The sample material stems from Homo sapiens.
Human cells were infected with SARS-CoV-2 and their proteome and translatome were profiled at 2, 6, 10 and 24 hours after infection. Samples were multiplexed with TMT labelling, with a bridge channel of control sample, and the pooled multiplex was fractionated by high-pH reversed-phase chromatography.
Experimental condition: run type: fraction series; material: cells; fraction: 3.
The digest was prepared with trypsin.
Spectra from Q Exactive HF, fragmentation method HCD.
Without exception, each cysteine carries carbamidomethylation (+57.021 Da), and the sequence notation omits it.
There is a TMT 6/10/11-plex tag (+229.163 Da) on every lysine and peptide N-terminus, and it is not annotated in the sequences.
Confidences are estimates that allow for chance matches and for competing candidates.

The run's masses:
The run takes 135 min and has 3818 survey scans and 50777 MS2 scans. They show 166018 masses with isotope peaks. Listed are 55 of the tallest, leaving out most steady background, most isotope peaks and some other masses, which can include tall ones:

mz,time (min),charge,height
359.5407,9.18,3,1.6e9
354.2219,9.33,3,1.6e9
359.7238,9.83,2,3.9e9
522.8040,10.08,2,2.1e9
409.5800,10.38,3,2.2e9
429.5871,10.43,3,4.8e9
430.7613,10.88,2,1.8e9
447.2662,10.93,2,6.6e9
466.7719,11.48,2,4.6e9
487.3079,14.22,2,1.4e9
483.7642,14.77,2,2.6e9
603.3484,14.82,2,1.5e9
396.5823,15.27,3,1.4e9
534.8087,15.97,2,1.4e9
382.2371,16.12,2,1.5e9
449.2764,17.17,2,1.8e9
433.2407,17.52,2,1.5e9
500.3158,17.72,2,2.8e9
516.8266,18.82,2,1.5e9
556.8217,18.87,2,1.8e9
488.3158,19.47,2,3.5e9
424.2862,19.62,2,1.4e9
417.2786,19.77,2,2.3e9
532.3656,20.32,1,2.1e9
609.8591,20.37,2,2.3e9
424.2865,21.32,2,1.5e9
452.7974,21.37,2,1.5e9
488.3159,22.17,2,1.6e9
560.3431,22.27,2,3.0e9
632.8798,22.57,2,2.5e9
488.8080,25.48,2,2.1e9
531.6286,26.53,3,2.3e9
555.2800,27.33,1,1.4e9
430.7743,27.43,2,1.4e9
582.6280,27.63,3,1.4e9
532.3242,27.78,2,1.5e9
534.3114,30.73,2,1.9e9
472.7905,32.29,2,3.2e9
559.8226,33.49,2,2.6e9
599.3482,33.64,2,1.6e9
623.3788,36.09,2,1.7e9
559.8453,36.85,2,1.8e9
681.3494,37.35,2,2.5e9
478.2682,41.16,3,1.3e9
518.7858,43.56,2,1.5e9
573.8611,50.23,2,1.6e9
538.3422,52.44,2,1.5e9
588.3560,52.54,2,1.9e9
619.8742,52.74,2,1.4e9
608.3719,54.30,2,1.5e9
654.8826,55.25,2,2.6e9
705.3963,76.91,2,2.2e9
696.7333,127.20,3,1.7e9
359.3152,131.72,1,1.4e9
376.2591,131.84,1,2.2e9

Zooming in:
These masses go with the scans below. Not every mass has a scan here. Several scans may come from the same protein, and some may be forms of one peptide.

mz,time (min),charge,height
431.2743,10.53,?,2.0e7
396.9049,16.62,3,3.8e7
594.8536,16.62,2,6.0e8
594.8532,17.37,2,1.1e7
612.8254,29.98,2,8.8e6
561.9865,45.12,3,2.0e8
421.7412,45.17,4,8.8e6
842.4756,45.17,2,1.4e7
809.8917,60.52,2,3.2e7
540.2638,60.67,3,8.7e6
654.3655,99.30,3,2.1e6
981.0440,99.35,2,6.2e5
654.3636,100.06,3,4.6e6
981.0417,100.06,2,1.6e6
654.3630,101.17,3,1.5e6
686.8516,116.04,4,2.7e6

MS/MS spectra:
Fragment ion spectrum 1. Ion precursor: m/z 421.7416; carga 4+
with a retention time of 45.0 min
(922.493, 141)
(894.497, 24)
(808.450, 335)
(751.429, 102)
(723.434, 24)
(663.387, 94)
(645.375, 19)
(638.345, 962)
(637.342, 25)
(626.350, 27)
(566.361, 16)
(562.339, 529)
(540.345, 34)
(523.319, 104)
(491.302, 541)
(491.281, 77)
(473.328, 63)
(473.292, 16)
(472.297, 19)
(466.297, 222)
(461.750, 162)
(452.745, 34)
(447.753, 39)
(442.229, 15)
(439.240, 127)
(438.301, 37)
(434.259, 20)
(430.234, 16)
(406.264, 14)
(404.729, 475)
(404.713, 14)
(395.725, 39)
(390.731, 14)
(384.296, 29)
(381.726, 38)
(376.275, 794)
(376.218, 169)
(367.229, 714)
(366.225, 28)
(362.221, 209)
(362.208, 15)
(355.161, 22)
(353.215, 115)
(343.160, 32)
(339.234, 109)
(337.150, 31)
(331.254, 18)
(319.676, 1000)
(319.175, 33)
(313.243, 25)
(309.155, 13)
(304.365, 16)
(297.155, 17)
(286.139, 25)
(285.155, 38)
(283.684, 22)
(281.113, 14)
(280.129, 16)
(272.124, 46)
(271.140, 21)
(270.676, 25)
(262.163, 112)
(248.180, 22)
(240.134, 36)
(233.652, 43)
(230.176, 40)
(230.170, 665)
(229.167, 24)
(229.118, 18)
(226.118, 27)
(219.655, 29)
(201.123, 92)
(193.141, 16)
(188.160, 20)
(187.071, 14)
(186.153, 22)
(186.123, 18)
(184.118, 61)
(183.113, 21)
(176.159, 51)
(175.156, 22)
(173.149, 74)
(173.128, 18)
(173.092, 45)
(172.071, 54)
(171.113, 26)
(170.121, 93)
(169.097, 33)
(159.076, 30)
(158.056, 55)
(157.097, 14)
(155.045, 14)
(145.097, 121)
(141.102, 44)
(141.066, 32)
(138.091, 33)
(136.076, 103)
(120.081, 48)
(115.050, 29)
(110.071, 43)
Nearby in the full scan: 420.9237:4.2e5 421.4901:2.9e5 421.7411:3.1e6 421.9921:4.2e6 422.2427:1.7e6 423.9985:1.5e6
Assigned peaks: {"y1": 376.275, "y2": 491.302, "y3": 562.339, "y4": 663.387, "b1": 367.229, "b1(2+)": 184.118, "b2": 466.297, "b2(2+)": 233.652, "b3": 523.319, "b3(2+)": 262.163, "b4": 638.345, "b4(2+)": 319.676, "b5": 751.429, "b5(2+)": 376.218, "b6": 808.450, "b6(2+)": 404.729, "b7": 922.493, "b7(2+)": 461.750, "y2-H2O": 473.292, "y4-H2O": 645.375, "y6-NH3(2+)": 430.234, "b6-H2O(2+)": 395.725, "b7-H2O(2+)": 452.745, "a1": 339.234, "a2": 438.301, "a5": 723.434, "a7": 894.497, "int TA-CO": 145.097, "int VG": 157.097, "int AD-CO": 159.076, "int LG": 171.113, "int GN": 172.071, "int TA": 173.092, "int VT-CO": 173.128, "int VT-H2O": 183.113, "int AD": 187.071, "int VT": 201.123, "int DL": 229.118, "int GNV": 271.140, "int VGD": 272.124, "int LGN": 285.155, "int GDL": 286.139, "int GDLG": 343.160, "imm. H": 110.071, "intact tag": 230.170}
Interpretation: HVGDLGNVTADK 0.99
From: Superoxide dismutase [Cu-Zn] (SOD1, P00441)

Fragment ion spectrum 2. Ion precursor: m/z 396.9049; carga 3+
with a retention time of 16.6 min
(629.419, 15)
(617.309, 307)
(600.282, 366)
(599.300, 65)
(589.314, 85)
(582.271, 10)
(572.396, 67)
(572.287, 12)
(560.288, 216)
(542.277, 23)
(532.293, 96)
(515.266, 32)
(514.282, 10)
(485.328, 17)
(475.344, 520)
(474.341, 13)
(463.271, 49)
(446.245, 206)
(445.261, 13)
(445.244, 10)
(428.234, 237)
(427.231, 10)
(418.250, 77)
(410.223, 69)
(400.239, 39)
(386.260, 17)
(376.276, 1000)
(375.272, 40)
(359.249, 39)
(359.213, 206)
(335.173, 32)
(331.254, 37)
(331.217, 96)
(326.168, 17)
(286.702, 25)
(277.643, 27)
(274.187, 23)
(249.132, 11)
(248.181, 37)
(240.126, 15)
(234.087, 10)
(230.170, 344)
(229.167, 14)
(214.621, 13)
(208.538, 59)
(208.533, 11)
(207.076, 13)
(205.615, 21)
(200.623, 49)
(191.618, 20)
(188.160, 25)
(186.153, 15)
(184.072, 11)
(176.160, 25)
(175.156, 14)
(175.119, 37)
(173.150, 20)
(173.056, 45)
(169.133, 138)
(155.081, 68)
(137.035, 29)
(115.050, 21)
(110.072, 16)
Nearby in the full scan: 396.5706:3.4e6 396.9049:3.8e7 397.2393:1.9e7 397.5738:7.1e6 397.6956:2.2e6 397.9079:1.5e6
Assigned peaks: {"y1": 376.276, "y2": 475.344, "y3": 572.396, "y3(2+)": 286.702, "y4": 629.419, "b1": 359.213, "b2": 446.245, "b3": 560.288, "b4": 617.309, "y1-NH3": 359.249, "b2-H2O": 428.234, "b3-H2O": 542.277, "b4-H2O": 599.300, "b4-NH3": 600.282, "a1": 331.217, "a2": 418.250, "a3": 532.293, "a4": 589.314, "int GP": 155.081, "intact tag": 230.170}
Interpretation: ESNGPVK 0.99
From: Superoxide dismutase [Cu-Zn] (SOD1, P00441)

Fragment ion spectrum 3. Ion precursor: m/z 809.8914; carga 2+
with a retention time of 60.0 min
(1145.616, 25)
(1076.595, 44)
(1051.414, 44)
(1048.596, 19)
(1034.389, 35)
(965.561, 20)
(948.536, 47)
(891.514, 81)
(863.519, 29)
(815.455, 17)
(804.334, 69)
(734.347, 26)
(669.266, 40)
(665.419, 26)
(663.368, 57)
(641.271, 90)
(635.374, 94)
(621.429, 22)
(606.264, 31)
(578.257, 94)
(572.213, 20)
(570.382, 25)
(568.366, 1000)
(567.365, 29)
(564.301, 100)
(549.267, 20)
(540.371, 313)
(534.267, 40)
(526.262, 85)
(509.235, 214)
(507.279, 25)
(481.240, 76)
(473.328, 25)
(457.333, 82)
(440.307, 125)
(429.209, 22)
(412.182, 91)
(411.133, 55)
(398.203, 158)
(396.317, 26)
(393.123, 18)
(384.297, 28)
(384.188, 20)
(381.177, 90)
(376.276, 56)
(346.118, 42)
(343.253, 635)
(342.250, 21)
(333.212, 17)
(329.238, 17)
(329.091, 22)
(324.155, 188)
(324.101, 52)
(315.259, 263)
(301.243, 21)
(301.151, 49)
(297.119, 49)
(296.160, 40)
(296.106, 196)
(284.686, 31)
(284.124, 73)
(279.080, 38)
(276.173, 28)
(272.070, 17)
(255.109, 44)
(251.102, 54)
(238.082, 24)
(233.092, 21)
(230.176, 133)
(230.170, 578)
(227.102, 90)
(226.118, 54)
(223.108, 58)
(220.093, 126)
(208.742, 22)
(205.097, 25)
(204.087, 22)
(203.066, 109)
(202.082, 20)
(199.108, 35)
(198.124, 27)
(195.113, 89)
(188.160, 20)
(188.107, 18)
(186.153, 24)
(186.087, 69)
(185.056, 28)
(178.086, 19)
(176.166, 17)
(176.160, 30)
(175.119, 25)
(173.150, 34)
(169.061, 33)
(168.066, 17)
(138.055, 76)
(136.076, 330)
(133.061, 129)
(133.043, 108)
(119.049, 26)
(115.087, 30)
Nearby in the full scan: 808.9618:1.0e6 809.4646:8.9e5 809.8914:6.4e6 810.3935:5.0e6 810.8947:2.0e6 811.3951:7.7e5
Assigned peaks: {"y1": 133.061, "y2": 220.093, "y9": 1051.414, "b1": 343.253, "b2": 440.307, "b3": 568.366, "b4": 665.419, "b6": 891.514, "b7": 948.536, "b8": 1076.595, "y2-H2O": 202.082, "y2-NH3": 203.066, "y9-NH3": 1034.389, "a1": 315.259, "a3": 540.371, "a6": 863.519, "a8": 1048.596, "int GQ": 186.087, "int PP": 195.113, "int PQ-CO": 198.124, "int PE-CO": 199.108, "int YS-CO": 223.108, "int PQ": 226.118, "int PE": 227.102, "int YS-H2O": 233.092, "int YS": 251.102, "int PEG": 284.124, "int CY-CO": 296.106, "int CY": 324.101, "int PPE": 324.155, "int GQC": 346.118, "int PPEG": 381.177, "int CYS-H2O": 393.123, "int CYS": 411.133, "int PEGQ": 412.182, "int PPEGQ": 509.235, "int PQPPE": 549.267, "int PEGQC": 572.213, "int PPEGQC": 669.266, "imm. C(cam)": 133.043, "imm. Y": 136.076, "intact tag": 230.170}
Interpretation: LPQPPEGQCYSN 0.99
From: Ubiquitin-conjugating enzyme E2 variant 1 (UBE2V1, Q13404)

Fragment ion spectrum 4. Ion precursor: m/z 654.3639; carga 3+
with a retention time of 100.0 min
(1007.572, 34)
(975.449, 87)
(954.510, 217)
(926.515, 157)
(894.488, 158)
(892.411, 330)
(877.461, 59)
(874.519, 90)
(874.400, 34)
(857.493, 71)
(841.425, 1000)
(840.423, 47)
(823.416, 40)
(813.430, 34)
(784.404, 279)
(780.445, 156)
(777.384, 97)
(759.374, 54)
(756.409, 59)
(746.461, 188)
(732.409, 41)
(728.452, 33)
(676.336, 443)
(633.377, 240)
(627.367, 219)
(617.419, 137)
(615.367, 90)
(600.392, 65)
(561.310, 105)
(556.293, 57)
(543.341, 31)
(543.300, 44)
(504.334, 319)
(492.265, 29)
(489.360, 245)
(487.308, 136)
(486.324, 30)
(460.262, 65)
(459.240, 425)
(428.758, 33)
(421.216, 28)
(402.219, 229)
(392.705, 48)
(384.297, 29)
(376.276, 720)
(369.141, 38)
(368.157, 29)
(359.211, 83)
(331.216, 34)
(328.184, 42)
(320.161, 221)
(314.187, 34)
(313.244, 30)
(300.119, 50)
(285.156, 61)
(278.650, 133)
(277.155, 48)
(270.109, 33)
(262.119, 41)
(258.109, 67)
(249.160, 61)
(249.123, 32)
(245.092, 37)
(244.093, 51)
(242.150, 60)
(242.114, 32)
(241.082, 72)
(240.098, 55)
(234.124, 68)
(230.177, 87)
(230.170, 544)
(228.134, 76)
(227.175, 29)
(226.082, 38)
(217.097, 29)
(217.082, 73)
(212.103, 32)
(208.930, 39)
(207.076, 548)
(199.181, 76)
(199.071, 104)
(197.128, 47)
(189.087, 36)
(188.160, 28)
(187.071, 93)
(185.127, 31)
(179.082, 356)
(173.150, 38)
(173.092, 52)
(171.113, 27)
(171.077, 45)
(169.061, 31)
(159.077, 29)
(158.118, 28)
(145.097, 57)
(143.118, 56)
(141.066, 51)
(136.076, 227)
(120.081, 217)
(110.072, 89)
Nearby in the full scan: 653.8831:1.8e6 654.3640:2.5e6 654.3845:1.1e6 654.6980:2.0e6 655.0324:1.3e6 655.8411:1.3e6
Assigned peaks: {"y1": 376.276, "y2": 504.334, "y3": 633.377, "y4": 780.445, "y5": 894.488, "y6": 1007.572, "b2": 402.219, "b3": 459.240, "b4": 556.293, "b6": 784.404, "b7": 841.425, "b8": 954.510, "y2-H2O": 486.324, "y2-NH3": 487.308, "y3-H2O": 615.367, "y5-NH3": 877.461, "b7-H2O": 823.416, "a6": 756.409, "a7": 813.430, "a8": 926.515, "int DGP": 270.109, "imm. F": 120.081, "intact tag": 230.170}
Interpretation: GDGPVQ(deam)GIINFEQK 0.99
From: Superoxide dismutase [Cu-Zn] (SOD1, P00441)

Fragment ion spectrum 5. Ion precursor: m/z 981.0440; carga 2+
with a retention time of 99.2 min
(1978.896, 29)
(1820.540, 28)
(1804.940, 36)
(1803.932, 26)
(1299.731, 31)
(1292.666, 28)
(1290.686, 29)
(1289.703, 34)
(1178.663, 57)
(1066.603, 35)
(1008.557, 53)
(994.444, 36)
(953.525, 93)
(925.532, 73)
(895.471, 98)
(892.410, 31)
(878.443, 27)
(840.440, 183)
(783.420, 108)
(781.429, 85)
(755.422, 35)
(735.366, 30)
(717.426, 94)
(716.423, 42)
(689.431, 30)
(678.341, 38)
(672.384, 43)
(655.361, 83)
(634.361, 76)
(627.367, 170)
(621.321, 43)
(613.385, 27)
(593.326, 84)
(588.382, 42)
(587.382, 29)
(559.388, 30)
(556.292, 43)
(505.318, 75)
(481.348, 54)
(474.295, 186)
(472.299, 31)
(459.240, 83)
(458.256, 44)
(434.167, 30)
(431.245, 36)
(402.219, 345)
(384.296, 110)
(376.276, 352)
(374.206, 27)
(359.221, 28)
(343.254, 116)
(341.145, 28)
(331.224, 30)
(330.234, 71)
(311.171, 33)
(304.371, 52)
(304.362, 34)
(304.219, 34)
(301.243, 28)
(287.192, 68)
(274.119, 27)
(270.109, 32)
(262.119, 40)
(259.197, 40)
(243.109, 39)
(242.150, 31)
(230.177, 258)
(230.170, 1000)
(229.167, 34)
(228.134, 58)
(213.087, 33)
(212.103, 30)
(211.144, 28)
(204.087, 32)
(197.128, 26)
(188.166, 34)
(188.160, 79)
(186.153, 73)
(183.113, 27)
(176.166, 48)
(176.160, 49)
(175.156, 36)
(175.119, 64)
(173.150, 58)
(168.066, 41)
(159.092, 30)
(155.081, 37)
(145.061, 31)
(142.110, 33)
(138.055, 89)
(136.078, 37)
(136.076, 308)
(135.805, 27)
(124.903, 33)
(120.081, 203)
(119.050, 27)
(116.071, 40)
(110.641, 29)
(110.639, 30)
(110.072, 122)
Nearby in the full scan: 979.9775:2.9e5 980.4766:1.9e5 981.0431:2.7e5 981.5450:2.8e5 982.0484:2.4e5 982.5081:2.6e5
Same neutral mass as scan 4, in a different charge state. A modification may sit on another residue here, which would move the fragments between the two sites. Recurring here: scan 4's b2, b3, b4 and y1.
Assigned peaks: {"y1": 376.276, "y2": 505.318, "y3": 634.361, "y4": 781.429, "y5": 895.471, "y6": 1008.557, "y8": 1178.663, "b1": 287.192, "b2": 402.219, "b3": 459.240, "b4": 556.292, "b5": 655.361, "b6": 783.420, "b7": 840.440, "b8": 953.525, "b9": 1066.603, "y5-NH3": 878.443, "y9-NH3": 1289.703, "a1": 259.197, "a3": 431.245, "a5": 627.367, "a6": 755.422, "a8": 925.532, "int DGP": 270.109, "imm. F": 120.081, "intact tag": 230.170}
Interpretation: GDGPVQGIINFEQ(deam)K 0.99
From: Superoxide dismutase [Cu-Zn] (SOD1, P00441)

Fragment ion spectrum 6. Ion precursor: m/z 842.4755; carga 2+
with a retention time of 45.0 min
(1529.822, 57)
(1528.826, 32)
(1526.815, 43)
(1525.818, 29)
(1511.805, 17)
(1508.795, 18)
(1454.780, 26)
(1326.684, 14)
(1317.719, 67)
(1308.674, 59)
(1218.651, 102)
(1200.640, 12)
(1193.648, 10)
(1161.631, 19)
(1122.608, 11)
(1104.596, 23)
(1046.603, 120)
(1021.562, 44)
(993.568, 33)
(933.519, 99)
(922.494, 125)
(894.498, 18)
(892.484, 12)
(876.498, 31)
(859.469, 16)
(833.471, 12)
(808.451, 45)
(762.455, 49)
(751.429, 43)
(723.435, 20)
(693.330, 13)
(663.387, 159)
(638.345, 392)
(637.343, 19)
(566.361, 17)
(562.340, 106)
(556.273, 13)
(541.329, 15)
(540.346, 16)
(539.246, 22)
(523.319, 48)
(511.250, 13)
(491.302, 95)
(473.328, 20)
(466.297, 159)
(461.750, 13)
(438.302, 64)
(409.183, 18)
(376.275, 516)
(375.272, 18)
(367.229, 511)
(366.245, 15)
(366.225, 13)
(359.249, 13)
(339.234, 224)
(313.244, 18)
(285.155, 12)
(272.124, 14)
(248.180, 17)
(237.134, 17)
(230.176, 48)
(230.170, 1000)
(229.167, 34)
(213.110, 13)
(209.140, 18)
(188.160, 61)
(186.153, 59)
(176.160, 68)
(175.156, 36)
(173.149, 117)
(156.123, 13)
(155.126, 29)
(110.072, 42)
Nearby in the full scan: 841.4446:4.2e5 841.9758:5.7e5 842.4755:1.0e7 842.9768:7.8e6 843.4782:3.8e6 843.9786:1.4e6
Same neutral mass as scan 1, at another charge and at about the same time. Shared peaks include that scan's b5, b6, b7, b7(2+), y1, y2, y3 and y4.
Assigned peaks: {"y1": 376.275, "y2": 491.302, "y3": 562.340, "y4": 663.387, "y5": 762.455, "y6": 876.498, "y7": 933.519, "y8": 1046.603, "y9": 1161.631, "y10": 1218.651, "y11": 1317.719, "b1": 367.229, "b2": 466.297, "b3": 523.319, "b4": 638.345, "b5": 751.429, "b6": 808.451, "b7": 922.494, "b7(2+)": 461.750, "b8": 1021.562, "b9": 1122.608, "b10": 1193.648, "b11": 1308.674, "y1-NH3": 359.249, "y6-NH3": 859.469, "y10-H2O": 1200.640, "b9-H2O": 1104.596, "a1": 339.234, "a2": 438.302, "a5": 723.435, "a7": 894.498, "a8": 993.568, "precursor-H2O(2+)": 833.471, "int VGD": 272.124, "int LGN": 285.155, "imm. H": 110.072, "intact tag": 230.170}
Interpretation: HVGDLGNVTADK 0.99
From: Superoxide dismutase [Cu-Zn] (SOD1, P00441)

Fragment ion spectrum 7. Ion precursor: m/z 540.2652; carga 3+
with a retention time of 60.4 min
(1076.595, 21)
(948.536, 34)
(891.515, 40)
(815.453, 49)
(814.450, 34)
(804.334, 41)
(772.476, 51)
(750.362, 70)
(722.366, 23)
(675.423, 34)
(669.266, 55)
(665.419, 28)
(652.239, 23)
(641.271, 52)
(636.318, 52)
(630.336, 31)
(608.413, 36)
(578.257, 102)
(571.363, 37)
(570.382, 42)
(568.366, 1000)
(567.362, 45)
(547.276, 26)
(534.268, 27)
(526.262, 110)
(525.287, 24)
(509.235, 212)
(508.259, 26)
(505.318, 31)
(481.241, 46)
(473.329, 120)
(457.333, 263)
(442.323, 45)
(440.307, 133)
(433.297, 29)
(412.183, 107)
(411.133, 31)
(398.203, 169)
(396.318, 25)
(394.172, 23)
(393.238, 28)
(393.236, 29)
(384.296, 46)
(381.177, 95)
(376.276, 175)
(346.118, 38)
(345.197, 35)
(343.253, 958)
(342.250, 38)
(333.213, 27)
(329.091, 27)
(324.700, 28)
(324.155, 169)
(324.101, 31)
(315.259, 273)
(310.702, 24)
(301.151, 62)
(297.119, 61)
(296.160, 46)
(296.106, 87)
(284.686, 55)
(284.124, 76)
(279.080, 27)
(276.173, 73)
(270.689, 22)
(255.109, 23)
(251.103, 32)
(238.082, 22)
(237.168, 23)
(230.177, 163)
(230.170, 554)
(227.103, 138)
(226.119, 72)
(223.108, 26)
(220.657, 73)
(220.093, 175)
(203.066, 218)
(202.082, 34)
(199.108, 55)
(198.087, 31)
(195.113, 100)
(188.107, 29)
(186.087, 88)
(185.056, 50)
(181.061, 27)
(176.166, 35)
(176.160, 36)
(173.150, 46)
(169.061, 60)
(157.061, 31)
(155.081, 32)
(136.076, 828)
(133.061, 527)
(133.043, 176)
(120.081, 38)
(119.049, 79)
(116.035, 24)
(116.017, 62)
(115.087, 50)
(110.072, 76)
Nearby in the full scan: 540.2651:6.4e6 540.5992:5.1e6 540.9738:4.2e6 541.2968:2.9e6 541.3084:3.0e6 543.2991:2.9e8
Same neutral mass as scan 3, at another charge and at about the same time. The peaks in common include scan 3's b2, b3, b4, b6, b7, b8, y1 and y2.
Assigned peaks: {"y1": 133.061, "y2": 220.093, "b1": 343.253, "b2": 440.307, "b3": 568.366, "b4": 665.419, "b6": 891.515, "b7": 948.536, "b8": 1076.595, "y1-NH3": 116.035, "y2-H2O": 202.082, "y2-NH3": 203.066, "a1": 315.259, "int GQ": 186.087, "int PP": 195.113, "int PE-CO": 199.108, "int YS-CO": 223.108, "int PQ": 226.119, "int PE": 227.103, "int YS": 251.103, "int PEG": 284.124, "int CY-CO": 296.106, "int CY": 324.101, "int PPE": 324.155, "int GQC": 346.118, "int PPEG": 381.177, "int CYS": 411.133, "int PEGQ": 412.183, "int PPEGQ": 509.235, "int PPEGQC": 669.266, "imm. C(cam)": 133.043, "imm. Y": 136.076, "intact tag": 230.170}
Interpretation: LPQPPEGQCYSN 0.99
From: Ubiquitin-conjugating enzyme E2 variant 1 (UBE2V1, Q13404)

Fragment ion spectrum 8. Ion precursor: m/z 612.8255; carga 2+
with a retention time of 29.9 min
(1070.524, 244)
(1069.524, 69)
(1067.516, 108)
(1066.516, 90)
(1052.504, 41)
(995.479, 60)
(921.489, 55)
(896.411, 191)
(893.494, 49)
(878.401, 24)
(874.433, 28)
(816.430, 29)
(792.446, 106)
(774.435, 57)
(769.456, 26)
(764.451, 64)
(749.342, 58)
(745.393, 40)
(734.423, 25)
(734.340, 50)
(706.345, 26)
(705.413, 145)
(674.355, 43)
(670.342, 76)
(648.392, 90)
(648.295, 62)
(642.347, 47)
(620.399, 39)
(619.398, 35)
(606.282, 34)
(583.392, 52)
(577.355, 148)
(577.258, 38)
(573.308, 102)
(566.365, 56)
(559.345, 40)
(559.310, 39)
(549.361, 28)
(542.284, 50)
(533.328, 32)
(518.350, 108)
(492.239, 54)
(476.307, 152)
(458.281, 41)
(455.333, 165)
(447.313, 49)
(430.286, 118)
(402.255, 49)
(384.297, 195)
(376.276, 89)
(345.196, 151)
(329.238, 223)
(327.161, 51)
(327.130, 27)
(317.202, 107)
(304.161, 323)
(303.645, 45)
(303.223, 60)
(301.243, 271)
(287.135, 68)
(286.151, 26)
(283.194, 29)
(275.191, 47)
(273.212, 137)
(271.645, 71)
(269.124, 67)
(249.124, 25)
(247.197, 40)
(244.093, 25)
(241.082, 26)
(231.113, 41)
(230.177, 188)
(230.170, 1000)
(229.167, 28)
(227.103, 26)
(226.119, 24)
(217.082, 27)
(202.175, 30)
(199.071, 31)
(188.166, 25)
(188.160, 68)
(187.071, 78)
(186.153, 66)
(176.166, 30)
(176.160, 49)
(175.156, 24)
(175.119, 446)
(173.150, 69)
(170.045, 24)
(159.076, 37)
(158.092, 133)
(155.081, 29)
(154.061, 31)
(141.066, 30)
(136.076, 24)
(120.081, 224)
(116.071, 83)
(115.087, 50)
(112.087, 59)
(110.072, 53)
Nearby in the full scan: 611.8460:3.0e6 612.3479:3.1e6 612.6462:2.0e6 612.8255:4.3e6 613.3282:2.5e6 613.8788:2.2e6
Assigned peaks: {"y1": 175.119, "y2": 304.161, "y5": 577.258, "y6": 648.295, "y7": 749.342, "y8": 896.411, "b1": 329.238, "b2": 476.307, "b3": 577.355, "b4": 648.392, "b5": 705.413, "b6": 792.446, "b7": 921.489, "y1-NH3": 158.092, "y2-H2O": 286.151, "y2-NH3": 287.135, "y8-H2O": 878.401, "b3-H2O": 559.345, "b6-H2O": 774.435, "a1": 301.243, "a3": 549.361, "a4": 620.399, "a6": 764.451, "a7": 893.494, "imm. R-NH3": 112.087, "imm. F": 120.081, "intact tag": 230.170}
Interpretation: VFTAGSEER 0.99
From: Inactive tyrosine-protein kinase 7 (PTK7, Q13308)

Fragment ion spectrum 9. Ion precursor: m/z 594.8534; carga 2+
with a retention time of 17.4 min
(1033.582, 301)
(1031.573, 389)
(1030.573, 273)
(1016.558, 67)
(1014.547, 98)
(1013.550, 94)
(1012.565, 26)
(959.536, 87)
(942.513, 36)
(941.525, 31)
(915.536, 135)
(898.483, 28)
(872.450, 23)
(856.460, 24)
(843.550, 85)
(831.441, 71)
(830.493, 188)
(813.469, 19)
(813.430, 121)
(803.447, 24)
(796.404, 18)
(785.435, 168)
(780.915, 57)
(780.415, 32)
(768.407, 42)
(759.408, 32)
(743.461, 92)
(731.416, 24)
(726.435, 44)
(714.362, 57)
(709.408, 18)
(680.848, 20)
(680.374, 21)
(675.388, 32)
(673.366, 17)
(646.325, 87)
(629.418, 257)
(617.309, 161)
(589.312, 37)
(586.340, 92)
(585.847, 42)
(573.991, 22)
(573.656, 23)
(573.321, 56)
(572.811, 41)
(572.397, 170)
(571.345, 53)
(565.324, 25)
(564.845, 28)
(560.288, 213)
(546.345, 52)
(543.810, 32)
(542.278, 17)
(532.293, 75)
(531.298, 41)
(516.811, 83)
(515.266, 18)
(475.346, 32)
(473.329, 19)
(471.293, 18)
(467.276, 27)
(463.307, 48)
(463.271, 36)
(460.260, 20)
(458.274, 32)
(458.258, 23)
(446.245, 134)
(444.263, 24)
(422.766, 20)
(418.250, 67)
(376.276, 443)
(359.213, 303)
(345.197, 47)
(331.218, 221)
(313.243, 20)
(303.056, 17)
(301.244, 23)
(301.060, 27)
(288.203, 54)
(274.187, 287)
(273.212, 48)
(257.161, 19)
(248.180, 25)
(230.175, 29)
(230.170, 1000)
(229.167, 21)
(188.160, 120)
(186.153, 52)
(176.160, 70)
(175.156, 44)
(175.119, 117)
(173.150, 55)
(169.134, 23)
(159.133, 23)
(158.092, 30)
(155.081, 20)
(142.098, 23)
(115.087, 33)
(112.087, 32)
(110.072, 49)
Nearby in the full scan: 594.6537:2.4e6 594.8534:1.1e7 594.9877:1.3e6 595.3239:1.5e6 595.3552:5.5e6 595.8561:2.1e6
Same neutral mass as scan 2, at another charge. The peaks in common include that scan's b1, b2, b3, b4, y1, y2, y3 and y4.
Assigned peaks: {"y1": 376.276, "y2": 475.346, "y3": 572.397, "y4": 629.418, "y5": 743.461, "y6": 830.493, "b1": 359.213, "b2": 446.245, "b3": 560.288, "b4": 617.309, "b5": 714.362, "b6": 813.430, "y5-NH3": 726.435, "y6-NH3": 813.469, "b3-H2O": 542.278, "b6-NH3": 796.404, "a1": 331.218, "a2": 418.250, "a3": 532.293, "a4": 589.312, "a6": 785.435, "precursor-H2O(2+)": 585.847, "precursor-NH3(2+)": 586.340, "intact tag": 230.170}
Interpretation: ESNGPVK 0.99
From: Superoxide dismutase [Cu-Zn] (SOD1, P00441)

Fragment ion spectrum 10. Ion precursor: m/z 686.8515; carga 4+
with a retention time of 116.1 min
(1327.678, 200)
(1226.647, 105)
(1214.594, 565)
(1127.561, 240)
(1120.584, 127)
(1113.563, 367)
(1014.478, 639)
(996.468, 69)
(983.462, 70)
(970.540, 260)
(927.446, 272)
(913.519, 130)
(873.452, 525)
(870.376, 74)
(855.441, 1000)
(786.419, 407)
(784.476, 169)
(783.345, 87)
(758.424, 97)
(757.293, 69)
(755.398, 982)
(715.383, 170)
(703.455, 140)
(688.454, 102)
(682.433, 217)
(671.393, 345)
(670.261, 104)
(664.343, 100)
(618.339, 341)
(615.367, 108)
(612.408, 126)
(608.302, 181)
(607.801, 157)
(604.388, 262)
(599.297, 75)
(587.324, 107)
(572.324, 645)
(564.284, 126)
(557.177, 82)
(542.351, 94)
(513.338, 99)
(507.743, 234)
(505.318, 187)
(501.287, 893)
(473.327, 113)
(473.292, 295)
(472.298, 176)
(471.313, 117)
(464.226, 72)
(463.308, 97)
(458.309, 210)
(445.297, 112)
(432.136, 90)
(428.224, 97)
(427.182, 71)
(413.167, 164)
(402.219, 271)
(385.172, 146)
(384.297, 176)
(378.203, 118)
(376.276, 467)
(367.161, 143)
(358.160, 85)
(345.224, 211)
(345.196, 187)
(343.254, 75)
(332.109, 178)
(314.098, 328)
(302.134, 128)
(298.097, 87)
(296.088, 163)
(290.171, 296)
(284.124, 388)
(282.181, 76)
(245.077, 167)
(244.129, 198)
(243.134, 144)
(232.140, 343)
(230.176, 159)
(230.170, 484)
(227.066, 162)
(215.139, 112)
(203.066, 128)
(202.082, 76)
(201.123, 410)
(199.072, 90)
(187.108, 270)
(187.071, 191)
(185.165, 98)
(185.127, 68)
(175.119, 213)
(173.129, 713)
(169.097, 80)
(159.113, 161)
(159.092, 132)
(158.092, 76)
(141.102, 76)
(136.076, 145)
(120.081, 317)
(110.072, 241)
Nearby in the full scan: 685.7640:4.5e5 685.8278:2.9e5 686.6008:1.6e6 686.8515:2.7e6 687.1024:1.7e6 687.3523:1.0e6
Assigned peaks: {"y1": 175.119, "y2": 232.140, "y3": 345.224, "y4": 458.309, "y5": 618.339, "y6": 755.398, "y6(2+)": 378.203, "y8": 927.446, "y8(2+)": 464.226, "y9": 1014.478, "y9(2+)": 507.743, "y10": 1127.561, "y10(2+)": 564.284, "y11": 1214.594, "y11(2+)": 607.801, "y12": 1327.678, "y12(2+)": 664.343, "b1": 345.196, "b2": 402.219, "b3": 501.287, "b4": 572.324, "b6": 786.419, "b7": 873.452, "y1-NH3": 158.092, "y9-H2O": 996.468, "b7-H2O": 855.441, "a3": 473.292, "a6": 758.424, "int VS-CO": 159.113, "int VS-H2O": 169.097, "int SI-CO": 173.129, "int AD": 187.071, "int VS": 187.108, "int SI": 201.123, "int DS": 203.066, "int IE-CO": 215.139, "int ED-H2O": 227.066, "int IE": 243.134, "int ED": 245.077, "int DVS-H2O": 284.124, "int HC": 298.097, "int DVS": 302.134, "int EDS-H2O": 314.098, "int EDS": 332.109, "int IED": 358.160, "imm. H": 110.072, "intact tag": 230.170, "y11(2+) 13C": 608.302}
Interpretation: DGVADVSIEDSVISLSGDHCIIGR via the M+1 peak 0.95
From: Superoxide dismutase [Cu-Zn] (SOD1, P00441)

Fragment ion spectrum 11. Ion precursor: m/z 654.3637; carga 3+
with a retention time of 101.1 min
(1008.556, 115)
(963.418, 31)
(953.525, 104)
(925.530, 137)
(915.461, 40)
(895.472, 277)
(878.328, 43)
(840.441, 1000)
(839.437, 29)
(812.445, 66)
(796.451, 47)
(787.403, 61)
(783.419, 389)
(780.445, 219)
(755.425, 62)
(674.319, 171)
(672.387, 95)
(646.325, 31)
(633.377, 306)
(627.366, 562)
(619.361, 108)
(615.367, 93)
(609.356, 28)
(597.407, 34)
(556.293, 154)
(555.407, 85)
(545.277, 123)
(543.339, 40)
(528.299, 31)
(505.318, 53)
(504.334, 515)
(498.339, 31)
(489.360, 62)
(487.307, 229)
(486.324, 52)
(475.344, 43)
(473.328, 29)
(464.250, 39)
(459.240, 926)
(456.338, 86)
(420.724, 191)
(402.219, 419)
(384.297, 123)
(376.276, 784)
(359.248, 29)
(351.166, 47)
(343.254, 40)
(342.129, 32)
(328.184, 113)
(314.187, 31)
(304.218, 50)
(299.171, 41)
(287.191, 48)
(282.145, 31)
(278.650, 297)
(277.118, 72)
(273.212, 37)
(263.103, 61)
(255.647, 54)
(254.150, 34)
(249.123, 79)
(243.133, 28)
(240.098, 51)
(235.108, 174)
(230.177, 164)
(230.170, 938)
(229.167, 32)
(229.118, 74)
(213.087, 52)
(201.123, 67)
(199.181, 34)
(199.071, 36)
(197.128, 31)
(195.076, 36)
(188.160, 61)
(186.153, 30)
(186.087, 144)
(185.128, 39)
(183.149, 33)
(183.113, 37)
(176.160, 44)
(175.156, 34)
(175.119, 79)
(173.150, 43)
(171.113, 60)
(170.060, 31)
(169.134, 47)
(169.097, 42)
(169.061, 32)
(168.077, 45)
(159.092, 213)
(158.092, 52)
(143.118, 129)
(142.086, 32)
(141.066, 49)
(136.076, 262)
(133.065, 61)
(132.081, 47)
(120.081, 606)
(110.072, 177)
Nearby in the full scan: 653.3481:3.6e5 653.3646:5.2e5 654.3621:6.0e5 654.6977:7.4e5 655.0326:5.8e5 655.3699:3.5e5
Same precursor as scan 4. A modification may sit on another residue here, which would move the fragments between the two sites. Recurring here: that scan's b2, b3, b4, y1, y2, y3 and y4.
Assigned peaks: {"y1": 376.276, "y2": 504.334, "y3": 633.377, "y4": 780.445, "y5": 895.472, "y6": 1008.556, "b1": 287.191, "b2": 402.219, "b3": 459.240, "b4": 556.293, "b6": 783.419, "b7": 840.441, "b8": 953.525, "y1-NH3": 359.248, "y2-H2O": 486.324, "y2-NH3": 487.307, "y3-H2O": 615.367, "a4": 528.299, "a6": 755.425, "a7": 812.445, "a8": 925.530, "int GI-CO": 143.118, "int QG-CO": 158.092, "int PV-CO": 169.134, "int GI": 171.113, "int QG": 186.087, "int PV": 197.128, "int IN(deam)-CO": 201.123, "int IN(deam)": 229.118, "int N(deam)F-CO": 235.108, "int FE-CO": 249.123, "int GPV": 254.150, "int N(deam)F": 263.103, "int FE": 277.118, "int QGI": 299.171, "imm. F": 120.081, "intact tag": 230.170}
Interpretation: GDGPVQGIIN(deam)FEQK 0.99
From: Superoxide dismutase [Cu-Zn] (SOD1, P00441)

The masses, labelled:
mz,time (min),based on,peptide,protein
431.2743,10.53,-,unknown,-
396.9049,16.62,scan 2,ESNGPVK,SOD1
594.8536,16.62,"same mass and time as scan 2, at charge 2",ESNGPVK,SOD1
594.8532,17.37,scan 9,ESNGPVK,SOD1
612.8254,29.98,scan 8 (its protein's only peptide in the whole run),VFTAGSEER,PTK7 (rests on one peptide)
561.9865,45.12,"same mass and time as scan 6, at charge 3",HVGDLGNVTADK,SOD1
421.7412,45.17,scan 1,HVGDLGNVTADK,SOD1
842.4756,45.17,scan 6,HVGDLGNVTADK,SOD1
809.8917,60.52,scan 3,LPQPPEGQCYSN,UBE2V1
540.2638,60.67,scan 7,LPQPPEGQCYSN,UBE2V1
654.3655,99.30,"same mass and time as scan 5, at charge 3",GDGPVQGIINFEQ(deam)K,SOD1
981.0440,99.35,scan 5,GDGPVQGIINFEQ(deam)K,SOD1
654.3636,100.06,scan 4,GDGPVQ(deam)GIINFEQK,SOD1
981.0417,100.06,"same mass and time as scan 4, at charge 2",GDGPVQ(deam)GIINFEQK,SOD1
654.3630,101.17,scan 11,GDGPVQGIIN(deam)FEQK,SOD1
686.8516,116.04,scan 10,DGVADVSIEDSVISLSGDHCIIGR via the M+1 peak,SOD1

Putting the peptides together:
- Scans 1, 2, 4, 5, 6, 9, 10 and 11: 4 peptides of Superoxide dismutase [Cu-Zn] (SOD1, P00441). These scans cover residues 11-31 and 81-116 of its 154 residues.